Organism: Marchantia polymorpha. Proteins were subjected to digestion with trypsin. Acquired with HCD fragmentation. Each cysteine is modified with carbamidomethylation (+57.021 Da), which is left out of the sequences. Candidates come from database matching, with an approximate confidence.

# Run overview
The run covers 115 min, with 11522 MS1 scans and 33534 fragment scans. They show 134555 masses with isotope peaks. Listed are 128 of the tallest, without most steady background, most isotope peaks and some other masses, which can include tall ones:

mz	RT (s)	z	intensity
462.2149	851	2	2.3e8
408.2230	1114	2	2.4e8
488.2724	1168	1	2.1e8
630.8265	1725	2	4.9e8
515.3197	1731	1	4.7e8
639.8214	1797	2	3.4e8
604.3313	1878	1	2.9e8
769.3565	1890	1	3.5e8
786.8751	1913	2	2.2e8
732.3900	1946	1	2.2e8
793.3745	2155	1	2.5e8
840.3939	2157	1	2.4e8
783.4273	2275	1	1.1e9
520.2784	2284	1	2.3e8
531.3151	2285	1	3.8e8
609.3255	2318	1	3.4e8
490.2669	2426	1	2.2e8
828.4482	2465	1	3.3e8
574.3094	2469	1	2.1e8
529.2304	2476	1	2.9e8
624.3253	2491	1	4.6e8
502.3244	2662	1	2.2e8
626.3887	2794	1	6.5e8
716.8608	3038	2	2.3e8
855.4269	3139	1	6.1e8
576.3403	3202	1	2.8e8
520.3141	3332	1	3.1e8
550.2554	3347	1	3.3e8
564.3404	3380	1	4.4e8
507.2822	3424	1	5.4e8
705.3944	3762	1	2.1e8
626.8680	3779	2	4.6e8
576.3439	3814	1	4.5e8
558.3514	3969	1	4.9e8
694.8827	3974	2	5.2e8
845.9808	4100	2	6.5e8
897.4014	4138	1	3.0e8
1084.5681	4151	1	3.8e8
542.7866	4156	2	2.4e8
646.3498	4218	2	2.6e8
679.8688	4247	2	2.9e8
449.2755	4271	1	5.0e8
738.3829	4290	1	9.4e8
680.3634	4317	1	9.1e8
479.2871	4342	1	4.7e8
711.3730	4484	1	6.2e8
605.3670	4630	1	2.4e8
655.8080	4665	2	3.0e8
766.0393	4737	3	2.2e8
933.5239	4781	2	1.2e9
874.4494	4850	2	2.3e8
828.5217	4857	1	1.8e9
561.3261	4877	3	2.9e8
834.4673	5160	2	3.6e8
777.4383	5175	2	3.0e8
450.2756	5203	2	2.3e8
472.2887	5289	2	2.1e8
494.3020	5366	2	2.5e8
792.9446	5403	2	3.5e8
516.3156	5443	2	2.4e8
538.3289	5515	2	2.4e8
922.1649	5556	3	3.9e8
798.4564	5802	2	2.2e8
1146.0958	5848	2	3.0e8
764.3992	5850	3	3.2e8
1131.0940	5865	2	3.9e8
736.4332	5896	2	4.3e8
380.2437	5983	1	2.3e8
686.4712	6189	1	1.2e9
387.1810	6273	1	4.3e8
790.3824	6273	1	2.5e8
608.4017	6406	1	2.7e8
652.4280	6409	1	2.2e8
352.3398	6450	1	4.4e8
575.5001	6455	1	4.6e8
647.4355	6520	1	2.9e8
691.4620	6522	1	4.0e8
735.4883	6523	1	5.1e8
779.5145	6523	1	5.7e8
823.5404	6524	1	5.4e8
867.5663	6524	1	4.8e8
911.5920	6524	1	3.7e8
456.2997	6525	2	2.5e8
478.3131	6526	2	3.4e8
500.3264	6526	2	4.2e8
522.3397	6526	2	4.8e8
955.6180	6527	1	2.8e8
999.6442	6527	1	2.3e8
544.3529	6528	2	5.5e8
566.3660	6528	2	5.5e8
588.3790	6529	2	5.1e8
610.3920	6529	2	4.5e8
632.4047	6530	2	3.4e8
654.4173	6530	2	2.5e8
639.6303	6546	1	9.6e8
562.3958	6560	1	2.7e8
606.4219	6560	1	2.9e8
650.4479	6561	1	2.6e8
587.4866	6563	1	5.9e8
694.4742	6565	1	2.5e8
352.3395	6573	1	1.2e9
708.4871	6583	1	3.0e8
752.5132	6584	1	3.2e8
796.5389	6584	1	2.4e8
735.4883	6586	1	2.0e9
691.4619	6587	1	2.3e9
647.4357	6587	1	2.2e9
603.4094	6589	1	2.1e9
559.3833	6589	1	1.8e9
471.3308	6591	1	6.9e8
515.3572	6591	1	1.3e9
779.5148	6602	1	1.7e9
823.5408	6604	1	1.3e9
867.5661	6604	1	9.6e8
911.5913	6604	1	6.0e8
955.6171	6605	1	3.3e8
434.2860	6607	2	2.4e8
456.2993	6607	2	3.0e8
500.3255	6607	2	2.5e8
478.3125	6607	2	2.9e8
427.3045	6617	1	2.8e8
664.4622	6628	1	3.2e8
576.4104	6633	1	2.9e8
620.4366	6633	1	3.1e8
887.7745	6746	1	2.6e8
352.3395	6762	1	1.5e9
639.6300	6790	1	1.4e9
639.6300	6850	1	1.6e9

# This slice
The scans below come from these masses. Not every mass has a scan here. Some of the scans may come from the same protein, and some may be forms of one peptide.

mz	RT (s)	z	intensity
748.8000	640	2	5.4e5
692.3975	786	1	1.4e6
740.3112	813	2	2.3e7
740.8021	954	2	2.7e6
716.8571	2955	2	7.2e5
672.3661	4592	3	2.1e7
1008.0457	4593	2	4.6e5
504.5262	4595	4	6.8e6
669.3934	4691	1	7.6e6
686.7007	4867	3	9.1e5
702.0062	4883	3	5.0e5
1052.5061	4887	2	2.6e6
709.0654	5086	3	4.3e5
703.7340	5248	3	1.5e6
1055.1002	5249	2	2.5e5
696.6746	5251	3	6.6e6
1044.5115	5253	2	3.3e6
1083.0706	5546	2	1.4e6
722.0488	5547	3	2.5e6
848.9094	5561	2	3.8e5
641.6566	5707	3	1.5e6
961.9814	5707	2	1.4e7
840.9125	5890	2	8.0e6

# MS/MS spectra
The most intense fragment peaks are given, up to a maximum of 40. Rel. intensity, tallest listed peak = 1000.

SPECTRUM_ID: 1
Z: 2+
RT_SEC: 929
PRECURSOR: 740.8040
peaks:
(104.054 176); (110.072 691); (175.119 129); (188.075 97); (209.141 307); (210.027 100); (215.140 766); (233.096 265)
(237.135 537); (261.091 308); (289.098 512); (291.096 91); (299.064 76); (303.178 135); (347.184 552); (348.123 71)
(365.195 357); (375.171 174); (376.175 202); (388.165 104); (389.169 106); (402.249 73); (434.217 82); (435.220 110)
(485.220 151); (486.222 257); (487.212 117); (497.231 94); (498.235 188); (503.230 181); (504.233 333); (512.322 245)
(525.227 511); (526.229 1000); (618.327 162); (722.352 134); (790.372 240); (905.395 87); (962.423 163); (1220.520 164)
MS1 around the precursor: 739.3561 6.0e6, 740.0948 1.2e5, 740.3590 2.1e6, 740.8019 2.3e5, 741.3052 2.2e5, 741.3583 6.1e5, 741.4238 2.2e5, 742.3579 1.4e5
Fragment matches: y1 +R (175.119); y2 +Q (303.178); y3 +V (402.249); y5 +SE (618.327); y7 +GD (790.372); y8 +N[Deamidated] (905.395); y9 +G (962.423); y12 +SGN (1220.520); b2 +ME (261.091); b3 +S (348.123); a2 (233.096); Imm-M (104.054)
First choice: MESGNGN[Deamidated]GDSEVQR (prob. 0.99)
From: AAA+ ATPase domain-containing protein (AXG93_1923s1250, A0A176VCD4)

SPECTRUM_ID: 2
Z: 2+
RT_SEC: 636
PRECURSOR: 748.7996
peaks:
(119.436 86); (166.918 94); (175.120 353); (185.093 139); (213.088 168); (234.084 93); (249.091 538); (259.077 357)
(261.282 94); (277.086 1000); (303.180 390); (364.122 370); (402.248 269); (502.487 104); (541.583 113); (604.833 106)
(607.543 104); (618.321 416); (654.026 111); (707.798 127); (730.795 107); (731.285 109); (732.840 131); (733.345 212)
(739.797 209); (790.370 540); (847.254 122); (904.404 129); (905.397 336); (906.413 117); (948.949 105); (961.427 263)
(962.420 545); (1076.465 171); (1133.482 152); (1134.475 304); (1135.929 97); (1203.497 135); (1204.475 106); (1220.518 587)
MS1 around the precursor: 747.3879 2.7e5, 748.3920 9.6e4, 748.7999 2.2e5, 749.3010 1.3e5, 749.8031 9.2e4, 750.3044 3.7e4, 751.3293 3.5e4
Compared with scan 1, this peptide measures about 15.99 Da heavier. Shared peaks include scan 1's y1, y2, y3, y5, y7, y8, y9 and y12. Shifted by that mass: scan 1's b2 to 277.086, b3 to 364.122.
Fragment matches: y1 +R (175.120); y2 +Q (303.180); y3 +V (402.248); y5 +SE (618.321); y6 +D (733.345); y7 +G (790.370); y8 +N[Deamidated] (905.397); y9 +G (962.420); y10 +N (1076.465); y11 +G (1133.482); y12 +S (1220.518); b2 +M[Oxidation]E (277.086); b3 +S (364.122); y12-NH3 (1203.497); b2-CH4SO (213.088); b2-H2O (259.077); a2 (249.091); precursor-H2O++ (739.797)
First choice: M[Oxidation]ESGNGN[Deamidated]GDSEVQR (prob. 0.95)
From: AAA+ ATPase domain-containing protein (AXG93_1923s1250, A0A176VCD4)

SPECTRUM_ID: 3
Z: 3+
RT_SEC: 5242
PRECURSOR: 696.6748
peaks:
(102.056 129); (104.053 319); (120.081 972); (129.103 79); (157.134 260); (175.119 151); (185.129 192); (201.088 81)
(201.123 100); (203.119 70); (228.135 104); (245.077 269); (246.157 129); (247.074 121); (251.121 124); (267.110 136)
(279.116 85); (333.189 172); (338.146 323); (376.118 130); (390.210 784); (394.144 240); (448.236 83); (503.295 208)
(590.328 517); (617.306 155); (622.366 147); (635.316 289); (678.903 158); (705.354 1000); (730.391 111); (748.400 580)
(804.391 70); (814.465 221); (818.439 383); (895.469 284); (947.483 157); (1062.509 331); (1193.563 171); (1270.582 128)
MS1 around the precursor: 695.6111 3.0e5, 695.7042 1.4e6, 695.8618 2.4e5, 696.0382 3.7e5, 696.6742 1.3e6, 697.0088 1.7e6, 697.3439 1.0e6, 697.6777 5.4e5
Fragment matches: y1 +R (175.119); y2 +A (246.157); y3 +S (333.189); y4 +G (390.210); y5 +I (503.295); y6 +S (590.328); y7 +D (705.354); y8 +I (818.439); y9 +E (947.483); y10 +D (1062.509); b2 +EH (267.110); b3 +A (338.146); b6 +PSI (635.316); b7 +I (748.400); b8 +F (895.469); b8++ (448.236); b11 +MDE (1270.582); b6-H2O (617.306); b7-H2O (730.391); a1 (102.056); SI internal (201.123); DE internal (245.077); MD internal (247.074); FM-CO internal (251.121); FM internal (279.116); MDE internal (376.118); FMD internal (394.144); Imm-M (104.053); Imm-F (120.081)
First choice: EHAPSIIFMDEIDSIGSAR (prob. 0.99)
From: AAA+ ATPase domain-containing protein (AXG93_1923s1250, A0A176VCD4)

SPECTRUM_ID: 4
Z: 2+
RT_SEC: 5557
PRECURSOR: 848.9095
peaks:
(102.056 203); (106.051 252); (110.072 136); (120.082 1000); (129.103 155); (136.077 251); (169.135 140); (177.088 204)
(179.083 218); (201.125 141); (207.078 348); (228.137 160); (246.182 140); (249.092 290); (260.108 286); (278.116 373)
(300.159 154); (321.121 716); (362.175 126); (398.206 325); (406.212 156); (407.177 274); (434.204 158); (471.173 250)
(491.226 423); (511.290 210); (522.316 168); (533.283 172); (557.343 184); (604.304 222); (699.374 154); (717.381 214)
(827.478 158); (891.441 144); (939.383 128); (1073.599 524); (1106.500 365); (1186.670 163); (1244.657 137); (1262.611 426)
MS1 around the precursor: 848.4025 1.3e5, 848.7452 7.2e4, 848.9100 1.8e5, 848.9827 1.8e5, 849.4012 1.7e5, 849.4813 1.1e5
Fragment matches: y1 +S (106.051); y2 +A (177.088); b2 +TM[Oxidation] (249.092); b3 +L (362.175); b4 +E (491.226); b5 +L (604.304); b6 +L (717.381); b6-H2O (699.374); Imm-E (102.056); Imm-F (120.082)
First choice: TM[Oxidation]LELLNQLDGFEAS (prob. 0.99)
From: AAA+ ATPase domain-containing protein (AXG93_1923s1250, A0A176VCD4)

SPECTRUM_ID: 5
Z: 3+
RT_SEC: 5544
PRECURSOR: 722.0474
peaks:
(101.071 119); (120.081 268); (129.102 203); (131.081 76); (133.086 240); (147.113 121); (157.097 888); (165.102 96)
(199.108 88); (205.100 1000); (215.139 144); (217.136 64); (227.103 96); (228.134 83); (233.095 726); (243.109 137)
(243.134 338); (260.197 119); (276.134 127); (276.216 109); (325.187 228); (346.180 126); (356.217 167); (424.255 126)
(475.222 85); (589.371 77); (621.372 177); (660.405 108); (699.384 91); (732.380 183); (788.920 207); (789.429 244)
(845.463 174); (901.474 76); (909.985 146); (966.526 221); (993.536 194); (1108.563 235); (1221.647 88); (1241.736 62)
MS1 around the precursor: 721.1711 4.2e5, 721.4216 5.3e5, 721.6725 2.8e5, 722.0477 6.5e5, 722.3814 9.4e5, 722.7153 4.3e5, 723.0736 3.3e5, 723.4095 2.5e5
Fragment matches: y1 +K (147.113); y2 +I (260.197); y5 +SNK (589.371); y6 +A (660.405); y9 +GFE (993.536); y10 +D (1108.563); y11 +L (1221.647); y13++ +NQ (732.380); y14++ +L (788.920); y15++ +L (845.463); y16++ +E (909.985); y17++ +L (966.526); b2 +TM (233.095); b3 +L (346.180); b4 +E (475.222); y1-H2O (129.102); y16-NH3++ (901.474); a2 (205.100); LE-CO internal (215.139); LN internal (228.134); NQ internal (243.109); LE internal (243.134); LEL internal (356.217); Imm-Q (101.071); Imm-F (120.081)
First choice: TMLELLNQLDGFEASNKIK (prob. 0.99)
From: AAA+ ATPase domain-containing protein (AXG93_1923s1250, A0A176VCD4)

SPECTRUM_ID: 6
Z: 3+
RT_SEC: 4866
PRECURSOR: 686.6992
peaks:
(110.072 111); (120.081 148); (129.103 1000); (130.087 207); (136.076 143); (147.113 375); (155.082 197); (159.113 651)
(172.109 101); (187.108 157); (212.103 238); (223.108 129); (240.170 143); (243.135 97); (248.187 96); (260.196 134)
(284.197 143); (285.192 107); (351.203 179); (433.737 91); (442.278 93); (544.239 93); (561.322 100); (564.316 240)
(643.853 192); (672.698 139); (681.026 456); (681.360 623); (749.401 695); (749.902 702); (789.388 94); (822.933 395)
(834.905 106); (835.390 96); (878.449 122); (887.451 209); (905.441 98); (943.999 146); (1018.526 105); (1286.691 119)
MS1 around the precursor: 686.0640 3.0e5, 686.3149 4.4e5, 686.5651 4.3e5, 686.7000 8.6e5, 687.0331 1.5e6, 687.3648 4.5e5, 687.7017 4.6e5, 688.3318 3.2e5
Fragment matches: y1 +K (147.113); y2 +L (260.196); y11 (1286.691); y11++ (643.853); y13++ +PN (749.401); y14++ +F (822.933); y15++ +E (887.451); y16++ +I (943.999); b1 +[Carbamyl]-K (172.109); b2 +I (285.192); y1-H2O (129.103); y1-NH3 (130.087); y15-H2O++ (878.449); b14-NH3++ (834.905); precursor-NH3+++ (681.026); Imm-F (120.081); precursor-NH3+++ isotope (681.360); y13++ isotope (749.902)
First choice: [Carbamyl]-KIEFPNPSEESRLDILK (prob. 0.40); alternatively something unlisted (prob. 0.60)
From: AAA+ ATPase domain-containing protein (AXG93_1923s1250, A0A176VCD4), if the peptide is right

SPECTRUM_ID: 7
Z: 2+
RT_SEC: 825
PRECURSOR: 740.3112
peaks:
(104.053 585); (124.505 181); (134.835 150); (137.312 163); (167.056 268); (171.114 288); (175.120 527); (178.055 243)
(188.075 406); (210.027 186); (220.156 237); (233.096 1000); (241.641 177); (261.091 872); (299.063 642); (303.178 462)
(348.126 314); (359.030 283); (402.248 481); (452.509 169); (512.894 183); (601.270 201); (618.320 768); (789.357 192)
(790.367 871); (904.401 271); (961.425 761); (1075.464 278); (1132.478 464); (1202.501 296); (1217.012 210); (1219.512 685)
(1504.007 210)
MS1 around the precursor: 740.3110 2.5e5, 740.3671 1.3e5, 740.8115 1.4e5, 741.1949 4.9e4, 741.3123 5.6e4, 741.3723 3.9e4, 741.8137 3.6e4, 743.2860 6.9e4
Compared with scan 1, the neutral mass is about 0.99 Da lighter. Shared peaks include that scan's b2, b3, y1, y2, y3, y5 and y7. Shifted by that mass: that scan's y8 to 904.401, y9 to 961.425, y12 to 1219.512.
Fragment matches: y1 +R (175.120); y2 +Q (303.178); y3 +V (402.248); y5 +SE (618.320); y7 +GD (790.367); y8 +N (904.401); y9 +G (961.425); y10 +N (1075.464); y11 +G (1132.478); y12 +S (1219.512); b2 +ME (261.091); b3 +S (348.126); y12-NH3 (1202.501); y12-H2O++ (601.270); a2 (233.096); Imm-M (104.053)
First choice: MESGNGNGDSEVQR (prob. 0.99)
From: AAA+ ATPase domain-containing protein (AXG93_1923s1250, A0A176VCD4)

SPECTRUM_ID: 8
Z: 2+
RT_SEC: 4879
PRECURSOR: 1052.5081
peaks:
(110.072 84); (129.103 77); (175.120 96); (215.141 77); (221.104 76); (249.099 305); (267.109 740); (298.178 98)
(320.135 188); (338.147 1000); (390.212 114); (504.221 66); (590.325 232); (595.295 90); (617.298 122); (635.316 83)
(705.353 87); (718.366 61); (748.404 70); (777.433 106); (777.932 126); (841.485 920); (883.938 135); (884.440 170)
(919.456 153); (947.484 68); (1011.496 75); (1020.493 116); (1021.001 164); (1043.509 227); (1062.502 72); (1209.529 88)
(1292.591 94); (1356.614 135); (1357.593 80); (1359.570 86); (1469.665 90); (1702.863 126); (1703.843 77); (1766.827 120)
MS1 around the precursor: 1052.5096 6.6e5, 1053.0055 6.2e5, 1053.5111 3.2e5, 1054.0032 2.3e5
Against scan 3, this peptide measures about 16.00 Da heavier. The peaks in common include that scan's b6, b7, y1, y4, y6, y7, y9 and y10.
Fragment matches: y1 +R (175.120); y4 +GSA (390.212); y6 +SI (590.325); y7 +D (705.353); y9 +EI (947.484); y10 +D (1062.502); y11 +M[Oxidation] (1209.529); y12 +F (1356.614); y16++ (883.938); y17++ +A (919.456); b2 +EH (267.109); b3 +A (338.147); b6 +PSI (635.316); b7 +I (748.404); y16-CH4SO (1702.863); b2-H2O (249.099); b3-H2O (320.135); b5-H2O (504.221); b6-H2O (617.298); precursor-H2O++ (1043.509); PSI internal (298.178); Imm-H (110.072); y16++ isotope (884.440)
First choice: EHAPSIIFM[Oxidation]DEIDSIGSAR (prob. 0.99)
From: AAA+ ATPase domain-containing protein (AXG93_1923s1250, A0A176VCD4)

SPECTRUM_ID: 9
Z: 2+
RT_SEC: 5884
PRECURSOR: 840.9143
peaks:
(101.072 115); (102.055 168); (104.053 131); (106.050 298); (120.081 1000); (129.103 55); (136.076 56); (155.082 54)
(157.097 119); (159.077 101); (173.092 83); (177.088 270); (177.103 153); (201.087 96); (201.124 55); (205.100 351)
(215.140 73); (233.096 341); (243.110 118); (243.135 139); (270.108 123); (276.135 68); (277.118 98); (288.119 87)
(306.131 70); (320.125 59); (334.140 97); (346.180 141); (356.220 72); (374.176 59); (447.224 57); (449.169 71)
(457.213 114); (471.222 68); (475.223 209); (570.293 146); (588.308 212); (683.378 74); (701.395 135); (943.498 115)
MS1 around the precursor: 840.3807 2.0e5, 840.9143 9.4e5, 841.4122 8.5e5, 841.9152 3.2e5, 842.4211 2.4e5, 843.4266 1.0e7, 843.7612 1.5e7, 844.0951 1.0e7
Compared with scan 4, this peptide measures about 15.99 Da lighter. Shared peaks include scan 4's y1 and y2. Moved by the same mass: that scan's b2 to 233.096, b3 to 346.180, b4 to 475.223, b5 to 588.308, b6 to 701.395.
Fragment matches: y1 +S (106.050); y2 +A (177.088); y3 +E (306.131); b2 +TM (233.096); b3 +L (346.180); b4 +E (475.223); b5 +L (588.308); b6 +L (701.395); b8 +NQ (943.498); y2-H2O (159.077); y3-H2O (288.119); b4-H2O (457.213); b5-H2O (570.293); b6-H2O (683.378); a2 (205.100); EA-CO internal (173.092); EA internal (201.087); LE-CO internal (215.140); NQ internal (243.110); LE internal (243.135); FE internal (277.118); DGF internal (320.125); GFE internal (334.140); LEL internal (356.220); MLE internal (374.176); DGFE internal (449.169); NQLD internal (471.222); Imm-Q (101.072); Imm-E (102.055); Imm-M (104.053); Imm-F (120.081)
First choice: TMLELLNQLDGFEAS (prob. 0.99)
From: AAA+ ATPase domain-containing protein (AXG93_1923s1250, A0A176VCD4)

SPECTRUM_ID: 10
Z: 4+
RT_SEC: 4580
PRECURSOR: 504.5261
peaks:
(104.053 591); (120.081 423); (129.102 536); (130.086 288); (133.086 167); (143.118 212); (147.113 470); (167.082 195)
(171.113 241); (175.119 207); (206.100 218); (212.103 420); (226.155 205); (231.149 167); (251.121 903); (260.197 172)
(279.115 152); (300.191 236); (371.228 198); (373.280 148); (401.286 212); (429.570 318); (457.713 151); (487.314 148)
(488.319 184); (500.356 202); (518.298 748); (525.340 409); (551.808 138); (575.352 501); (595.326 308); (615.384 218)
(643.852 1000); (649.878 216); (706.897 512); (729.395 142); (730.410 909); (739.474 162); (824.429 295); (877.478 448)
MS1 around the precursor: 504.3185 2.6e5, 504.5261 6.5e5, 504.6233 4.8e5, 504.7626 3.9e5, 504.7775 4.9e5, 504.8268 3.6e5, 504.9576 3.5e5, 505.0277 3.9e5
Fragment matches: y1 +K (147.113); y2 +L (260.197); y3 +I (373.280); y9++ (551.808); y10++ +S (595.326); y11++ +P (643.852); y11+++ (429.570); b3 +KIE (371.228); b4 +F (518.298); b6 +PN (729.395); y1-H2O (129.102); y1-NH3 (130.086); Imm-F (120.081)
First choice: KIEFPNPSEESRLDILK (prob. 0.99)
From: AAA+ ATPase domain-containing protein (AXG93_1923s1250, A0A176VCD4)
Likely also present: VNIRPDEISSIIR (3+), giving y1 (175.119); y3 (401.286); y4 (488.319); y5 (575.352); b7 (824.429)

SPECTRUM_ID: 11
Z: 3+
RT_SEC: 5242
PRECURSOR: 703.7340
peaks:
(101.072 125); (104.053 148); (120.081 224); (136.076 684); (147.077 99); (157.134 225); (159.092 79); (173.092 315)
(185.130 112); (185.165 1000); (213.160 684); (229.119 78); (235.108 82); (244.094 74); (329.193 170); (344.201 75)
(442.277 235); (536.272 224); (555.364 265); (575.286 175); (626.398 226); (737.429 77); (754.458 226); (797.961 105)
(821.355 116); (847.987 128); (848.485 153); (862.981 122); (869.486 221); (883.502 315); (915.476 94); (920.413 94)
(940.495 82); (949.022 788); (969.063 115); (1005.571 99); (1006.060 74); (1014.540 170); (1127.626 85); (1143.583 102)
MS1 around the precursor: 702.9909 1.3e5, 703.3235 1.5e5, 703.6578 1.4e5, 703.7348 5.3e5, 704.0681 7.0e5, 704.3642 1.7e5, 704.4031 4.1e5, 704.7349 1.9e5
Fragment matches: y2 +PG (173.092); y3 +R (329.193); y4 +L (442.277); y5 +L (555.364); y6 +A (626.398); y7 +Q (754.458); y8 +D (869.486); y15++ (847.987); y16++ +A (883.502); y17++ +M (949.022); y18++ +L (1005.571); b2 +VL (213.160); b3 +M (344.201); b9 (1014.540); b10 +I (1127.626); b17++ (969.063); y7-NH3 (737.429); a2 (185.165); AL-CO internal (157.134); AL internal (185.130); ID internal (229.119); DQ internal (244.094); Imm-Q (101.072); Imm-M (104.053); y15++ isotope (848.485)
First choice: VLMATNRIDILDQALLRPG (prob. 0.99)
From: AAA+ ATPase domain-containing protein (AXG93_1923s1250, A0A176VCD4)

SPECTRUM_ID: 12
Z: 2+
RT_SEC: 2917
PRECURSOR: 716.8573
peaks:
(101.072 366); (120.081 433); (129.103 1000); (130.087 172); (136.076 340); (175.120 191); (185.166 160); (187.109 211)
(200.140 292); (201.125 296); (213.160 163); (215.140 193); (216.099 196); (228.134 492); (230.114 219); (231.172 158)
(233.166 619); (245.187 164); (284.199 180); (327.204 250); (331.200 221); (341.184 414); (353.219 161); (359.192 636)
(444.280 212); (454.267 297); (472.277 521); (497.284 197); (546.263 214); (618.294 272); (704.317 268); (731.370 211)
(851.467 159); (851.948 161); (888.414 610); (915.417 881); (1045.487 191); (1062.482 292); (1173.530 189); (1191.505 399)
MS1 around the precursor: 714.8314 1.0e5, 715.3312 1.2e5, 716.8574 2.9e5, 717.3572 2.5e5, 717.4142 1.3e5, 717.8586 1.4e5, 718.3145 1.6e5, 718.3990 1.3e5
Fragment matches: y1 +R (175.120); y6 (704.317); y8 +PN (915.417); y9 +F (1062.482); y10 +E (1191.505); y10-H2O (1173.530); b3-H2O (353.219); Imm-F (120.081)
First choice: KIEFPNPSEESR (prob. 0.90)
From: AAA+ ATPase domain-containing protein (AXG93_1923s1250, A0A176VCD4)

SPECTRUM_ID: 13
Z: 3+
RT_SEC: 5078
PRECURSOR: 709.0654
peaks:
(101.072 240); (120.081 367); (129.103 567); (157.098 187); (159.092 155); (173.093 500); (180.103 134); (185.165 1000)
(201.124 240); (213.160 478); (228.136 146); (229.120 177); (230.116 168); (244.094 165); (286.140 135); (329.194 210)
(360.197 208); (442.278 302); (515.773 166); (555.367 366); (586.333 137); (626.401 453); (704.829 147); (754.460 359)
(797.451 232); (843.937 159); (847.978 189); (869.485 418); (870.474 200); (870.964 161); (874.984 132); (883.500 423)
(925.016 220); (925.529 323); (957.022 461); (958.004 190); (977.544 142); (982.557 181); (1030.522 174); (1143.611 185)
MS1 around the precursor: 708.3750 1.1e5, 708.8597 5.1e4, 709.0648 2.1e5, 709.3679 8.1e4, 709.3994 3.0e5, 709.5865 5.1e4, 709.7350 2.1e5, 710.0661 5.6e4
Relative to scan 11, this peptide measures about 15.99 Da heavier. The peaks in common include that scan's y3, y4, y5, y6, y7, y8, y15++ and y16++. Shifted by that mass, divided by the ion's charge: scan 11's b3 to 360.197, b9 to 1030.522, b10 to 1143.611, y17++ to 957.022.
Fragment matches: y2 +PG (173.093); y3 +R (329.194); y4 +L (442.278); y5 +L (555.367); y6 +A (626.401); y7 +Q (754.460); y8 +D (869.485); y9 +L (982.557); y14++ (797.451); y15++ +T (847.978); y16++ +A (883.500); y17++ +M[Oxidation] (957.022); b2 +VL (213.160); b3 +M[Oxidation] (360.197); b9 (1030.522); b9++ (515.773); b10 +I (1143.611); y16-NH3++ (874.984); y17-CH4SO++ (925.016); a2 (185.165); ID-CO internal (201.124); ID internal (229.120); DQ internal (244.094); Imm-Q (101.072)
First choice: VLM[Oxidation]ATNRIDILDQALLRPG (prob. 0.99)
From: AAA+ ATPase domain-containing protein (AXG93_1923s1250, A0A176VCD4)

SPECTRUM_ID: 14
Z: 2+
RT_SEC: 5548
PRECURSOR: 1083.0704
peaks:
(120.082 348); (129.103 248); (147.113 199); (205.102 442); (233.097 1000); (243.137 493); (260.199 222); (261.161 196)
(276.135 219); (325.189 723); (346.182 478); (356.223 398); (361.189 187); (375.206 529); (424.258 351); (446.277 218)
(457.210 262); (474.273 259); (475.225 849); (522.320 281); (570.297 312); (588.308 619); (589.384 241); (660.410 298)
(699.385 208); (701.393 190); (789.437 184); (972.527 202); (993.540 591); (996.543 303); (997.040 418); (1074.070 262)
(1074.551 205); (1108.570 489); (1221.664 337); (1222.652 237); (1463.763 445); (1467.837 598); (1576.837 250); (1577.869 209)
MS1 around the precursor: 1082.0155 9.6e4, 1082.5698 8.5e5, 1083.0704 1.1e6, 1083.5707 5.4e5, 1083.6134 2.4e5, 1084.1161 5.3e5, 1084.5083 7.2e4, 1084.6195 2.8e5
Fragment matches: y1 +K (147.113); y2 +I (260.199); y6 (660.410); y9 +GFE (993.540); y10 +D (1108.570); y11 +L (1221.664); y13 +NQ (1463.763); y14 +L (1576.837); b2 +TM (233.097); b3 +L (346.182); b4 +E (475.225); b5 +L (588.308); b6 +L (701.393); y1-H2O (129.103); b4-H2O (457.210); b5-H2O (570.297); a2 (205.102); precursor-NH3++ (1074.070); LE internal (243.137); LEL internal (356.223); Imm-F (120.082)
First choice: TMLELLNQLDGFEASNKIK with an M+1 precursor (prob. 0.99)
From: AAA+ ATPase domain-containing protein (AXG93_1923s1250, A0A176VCD4)

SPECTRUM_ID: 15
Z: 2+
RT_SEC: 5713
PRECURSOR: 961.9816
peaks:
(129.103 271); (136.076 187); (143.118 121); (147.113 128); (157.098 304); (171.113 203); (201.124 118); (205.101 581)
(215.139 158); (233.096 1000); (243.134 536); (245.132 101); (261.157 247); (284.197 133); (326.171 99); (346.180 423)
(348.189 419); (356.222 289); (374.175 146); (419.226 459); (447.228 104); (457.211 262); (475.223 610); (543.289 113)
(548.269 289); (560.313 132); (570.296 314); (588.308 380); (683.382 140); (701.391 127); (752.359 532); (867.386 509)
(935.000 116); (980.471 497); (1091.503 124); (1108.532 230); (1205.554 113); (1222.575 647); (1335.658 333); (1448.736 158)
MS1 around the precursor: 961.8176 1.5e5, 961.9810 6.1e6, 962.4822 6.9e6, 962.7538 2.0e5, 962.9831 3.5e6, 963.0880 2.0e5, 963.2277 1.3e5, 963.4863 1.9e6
Compared with scan 5, this peptide measures about 241.17 Da lighter. The peaks in common include that scan's b2, b3, b4 and y1. Moved by the same mass: scan 5's y6 to 419.226 (y4 here), y9 to 752.359 (y7 here), y10 to 867.386 (y8 here), y11 to 980.471 (y9 here).
Fragment matches: y1 +K (147.113); y2 +N (261.157); y3 +S (348.189); y4 +A (419.226); y5 +E (548.269); y7 +GF (752.359); y8 +D (867.386); y9 +L (980.471); y10 +Q (1108.532); y11 +N (1222.575); y12 +L (1335.658); y13 +L (1448.736); b2 +TM (233.096); b3 +L (346.180); b4 +E (475.223); b5 +L (588.308); b6 +L (701.391); y1-H2O (129.103); y10-NH3 (1091.503); y11-NH3 (1205.554); b4-H2O (457.211); b5-H2O (570.296); b6-H2O (683.382); a2 (205.101); a4 (447.228); a5 (560.313); LE-CO internal (215.139); LE internal (243.134); ML internal (245.132); MLE internal (374.175)
First choice: TMLELLNQLDGFEASNK (prob. 0.99)
From: AAA+ ATPase domain-containing protein (AXG93_1923s1250, A0A176VCD4)

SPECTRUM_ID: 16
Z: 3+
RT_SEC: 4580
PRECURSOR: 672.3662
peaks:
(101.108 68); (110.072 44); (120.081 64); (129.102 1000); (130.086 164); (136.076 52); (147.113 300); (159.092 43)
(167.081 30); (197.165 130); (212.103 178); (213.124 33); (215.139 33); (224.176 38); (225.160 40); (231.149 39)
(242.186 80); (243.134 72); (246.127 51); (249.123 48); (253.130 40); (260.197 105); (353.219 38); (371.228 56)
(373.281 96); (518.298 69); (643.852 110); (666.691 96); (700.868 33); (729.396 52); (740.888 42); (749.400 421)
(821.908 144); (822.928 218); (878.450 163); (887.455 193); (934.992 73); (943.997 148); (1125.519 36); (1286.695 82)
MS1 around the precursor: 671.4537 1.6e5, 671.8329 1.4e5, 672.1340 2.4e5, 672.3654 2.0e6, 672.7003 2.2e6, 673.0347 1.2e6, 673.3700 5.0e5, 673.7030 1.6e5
The same neutral mass as scan 10, at another charge and at about the same time. Shared peaks include scan 10's b3, b4, b6, y1, y2, y3 and y11++.
Fragment matches: y1 +K (147.113); y2 +L (260.197); y3 +I (373.281); y11 (1286.695); y11++ (643.852); y12++ +N (700.868); y13++ +P (749.400); y14++ +F (822.928); y15++ +E (887.455); y16++ +I (943.997); b2 +KI (242.186); b3 +E (371.228); b4 +F (518.298); b6 +PN (729.396); b14++ (821.908); b15++ +I (878.450); b16++ +L (934.992); y1-H2O (129.102); y1-NH3 (130.086); y13-NH3++ (740.888); b2-H2O (224.176); b2-NH3 (225.160); b3-H2O (353.219); a1 (101.108); precursor-NH3+++ (666.691); PN internal (212.103); IE-CO internal (215.139); IE internal (243.134); Imm-F (120.081)
First choice: KIEFPNPSEESRLDILK (prob. 0.99)
From: AAA+ ATPase domain-containing protein (AXG93_1923s1250, A0A176VCD4)

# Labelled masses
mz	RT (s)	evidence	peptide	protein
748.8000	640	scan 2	M[Oxidation]ESGNGN[Deamidated]GDSEVQR	AAA+ ATPase domain-containing protein (A0A176VCD4)
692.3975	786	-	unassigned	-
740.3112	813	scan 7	MESGNGNGDSEVQR	AAA+ ATPase domain-containing protein (A0A176VCD4)
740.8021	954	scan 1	MESGNGN[Deamidated]GDSEVQR	AAA+ ATPase domain-containing protein (A0A176VCD4)
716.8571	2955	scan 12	KIEFPNPSEESR	AAA+ ATPase domain-containing protein (A0A176VCD4)
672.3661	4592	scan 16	KIEFPNPSEESRLDILK	AAA+ ATPase domain-containing protein (A0A176VCD4)
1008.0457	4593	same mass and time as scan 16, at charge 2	KIEFPNPSEESRLDILK	AAA+ ATPase domain-containing protein (A0A176VCD4)
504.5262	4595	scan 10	KIEFPNPSEESRLDILK	AAA+ ATPase domain-containing protein (A0A176VCD4)
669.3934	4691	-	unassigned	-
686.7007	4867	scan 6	[Carbamyl]-KIEFPNPSEESRLDILK (only a guess)	AAA+ ATPase domain-containing protein (A0A176VCD4), if the peptide is right
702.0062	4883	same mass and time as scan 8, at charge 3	EHAPSIIFM[Oxidation]DEIDSIGSAR	AAA+ ATPase domain-containing protein (A0A176VCD4)
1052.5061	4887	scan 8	EHAPSIIFM[Oxidation]DEIDSIGSAR	AAA+ ATPase domain-containing protein (A0A176VCD4)
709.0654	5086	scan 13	VLM[Oxidation]ATNRIDILDQALLRPG	AAA+ ATPase domain-containing protein (A0A176VCD4)
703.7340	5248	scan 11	VLMATNRIDILDQALLRPG	AAA+ ATPase domain-containing protein (A0A176VCD4)
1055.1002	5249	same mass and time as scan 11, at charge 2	VLMATNRIDILDQALLRPG	AAA+ ATPase domain-containing protein (A0A176VCD4)
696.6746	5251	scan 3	EHAPSIIFMDEIDSIGSAR	AAA+ ATPase domain-containing protein (A0A176VCD4)
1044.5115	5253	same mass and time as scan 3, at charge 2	EHAPSIIFMDEIDSIGSAR	AAA+ ATPase domain-containing protein (A0A176VCD4)
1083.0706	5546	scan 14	TMLELLNQLDGFEASNKIK with an M+1 precursor	AAA+ ATPase domain-containing protein (A0A176VCD4)
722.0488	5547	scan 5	TMLELLNQLDGFEASNKIK	AAA+ ATPase domain-containing protein (A0A176VCD4)
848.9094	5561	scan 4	TM[Oxidation]LELLNQLDGFEAS	AAA+ ATPase domain-containing protein (A0A176VCD4)
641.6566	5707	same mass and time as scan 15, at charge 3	TMLELLNQLDGFEASNK	AAA+ ATPase domain-containing protein (A0A176VCD4)
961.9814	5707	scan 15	TMLELLNQLDGFEASNK	AAA+ ATPase domain-containing protein (A0A176VCD4)
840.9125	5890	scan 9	TMLELLNQLDGFEAS	AAA+ ATPase domain-containing protein (A0A176VCD4)

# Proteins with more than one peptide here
- Scans 1, 2, 3, 4, 5, 7, 8, 9, 10, 11, 12, 13, 14, 15 and 16: 8 peptides of AAA+ ATPase domain-containing protein (AXG93_1923s1250, A0A176VCD4). These scans cover residues 372-442 and 447-463 of its 539 residues. Scan 6 may belong here too.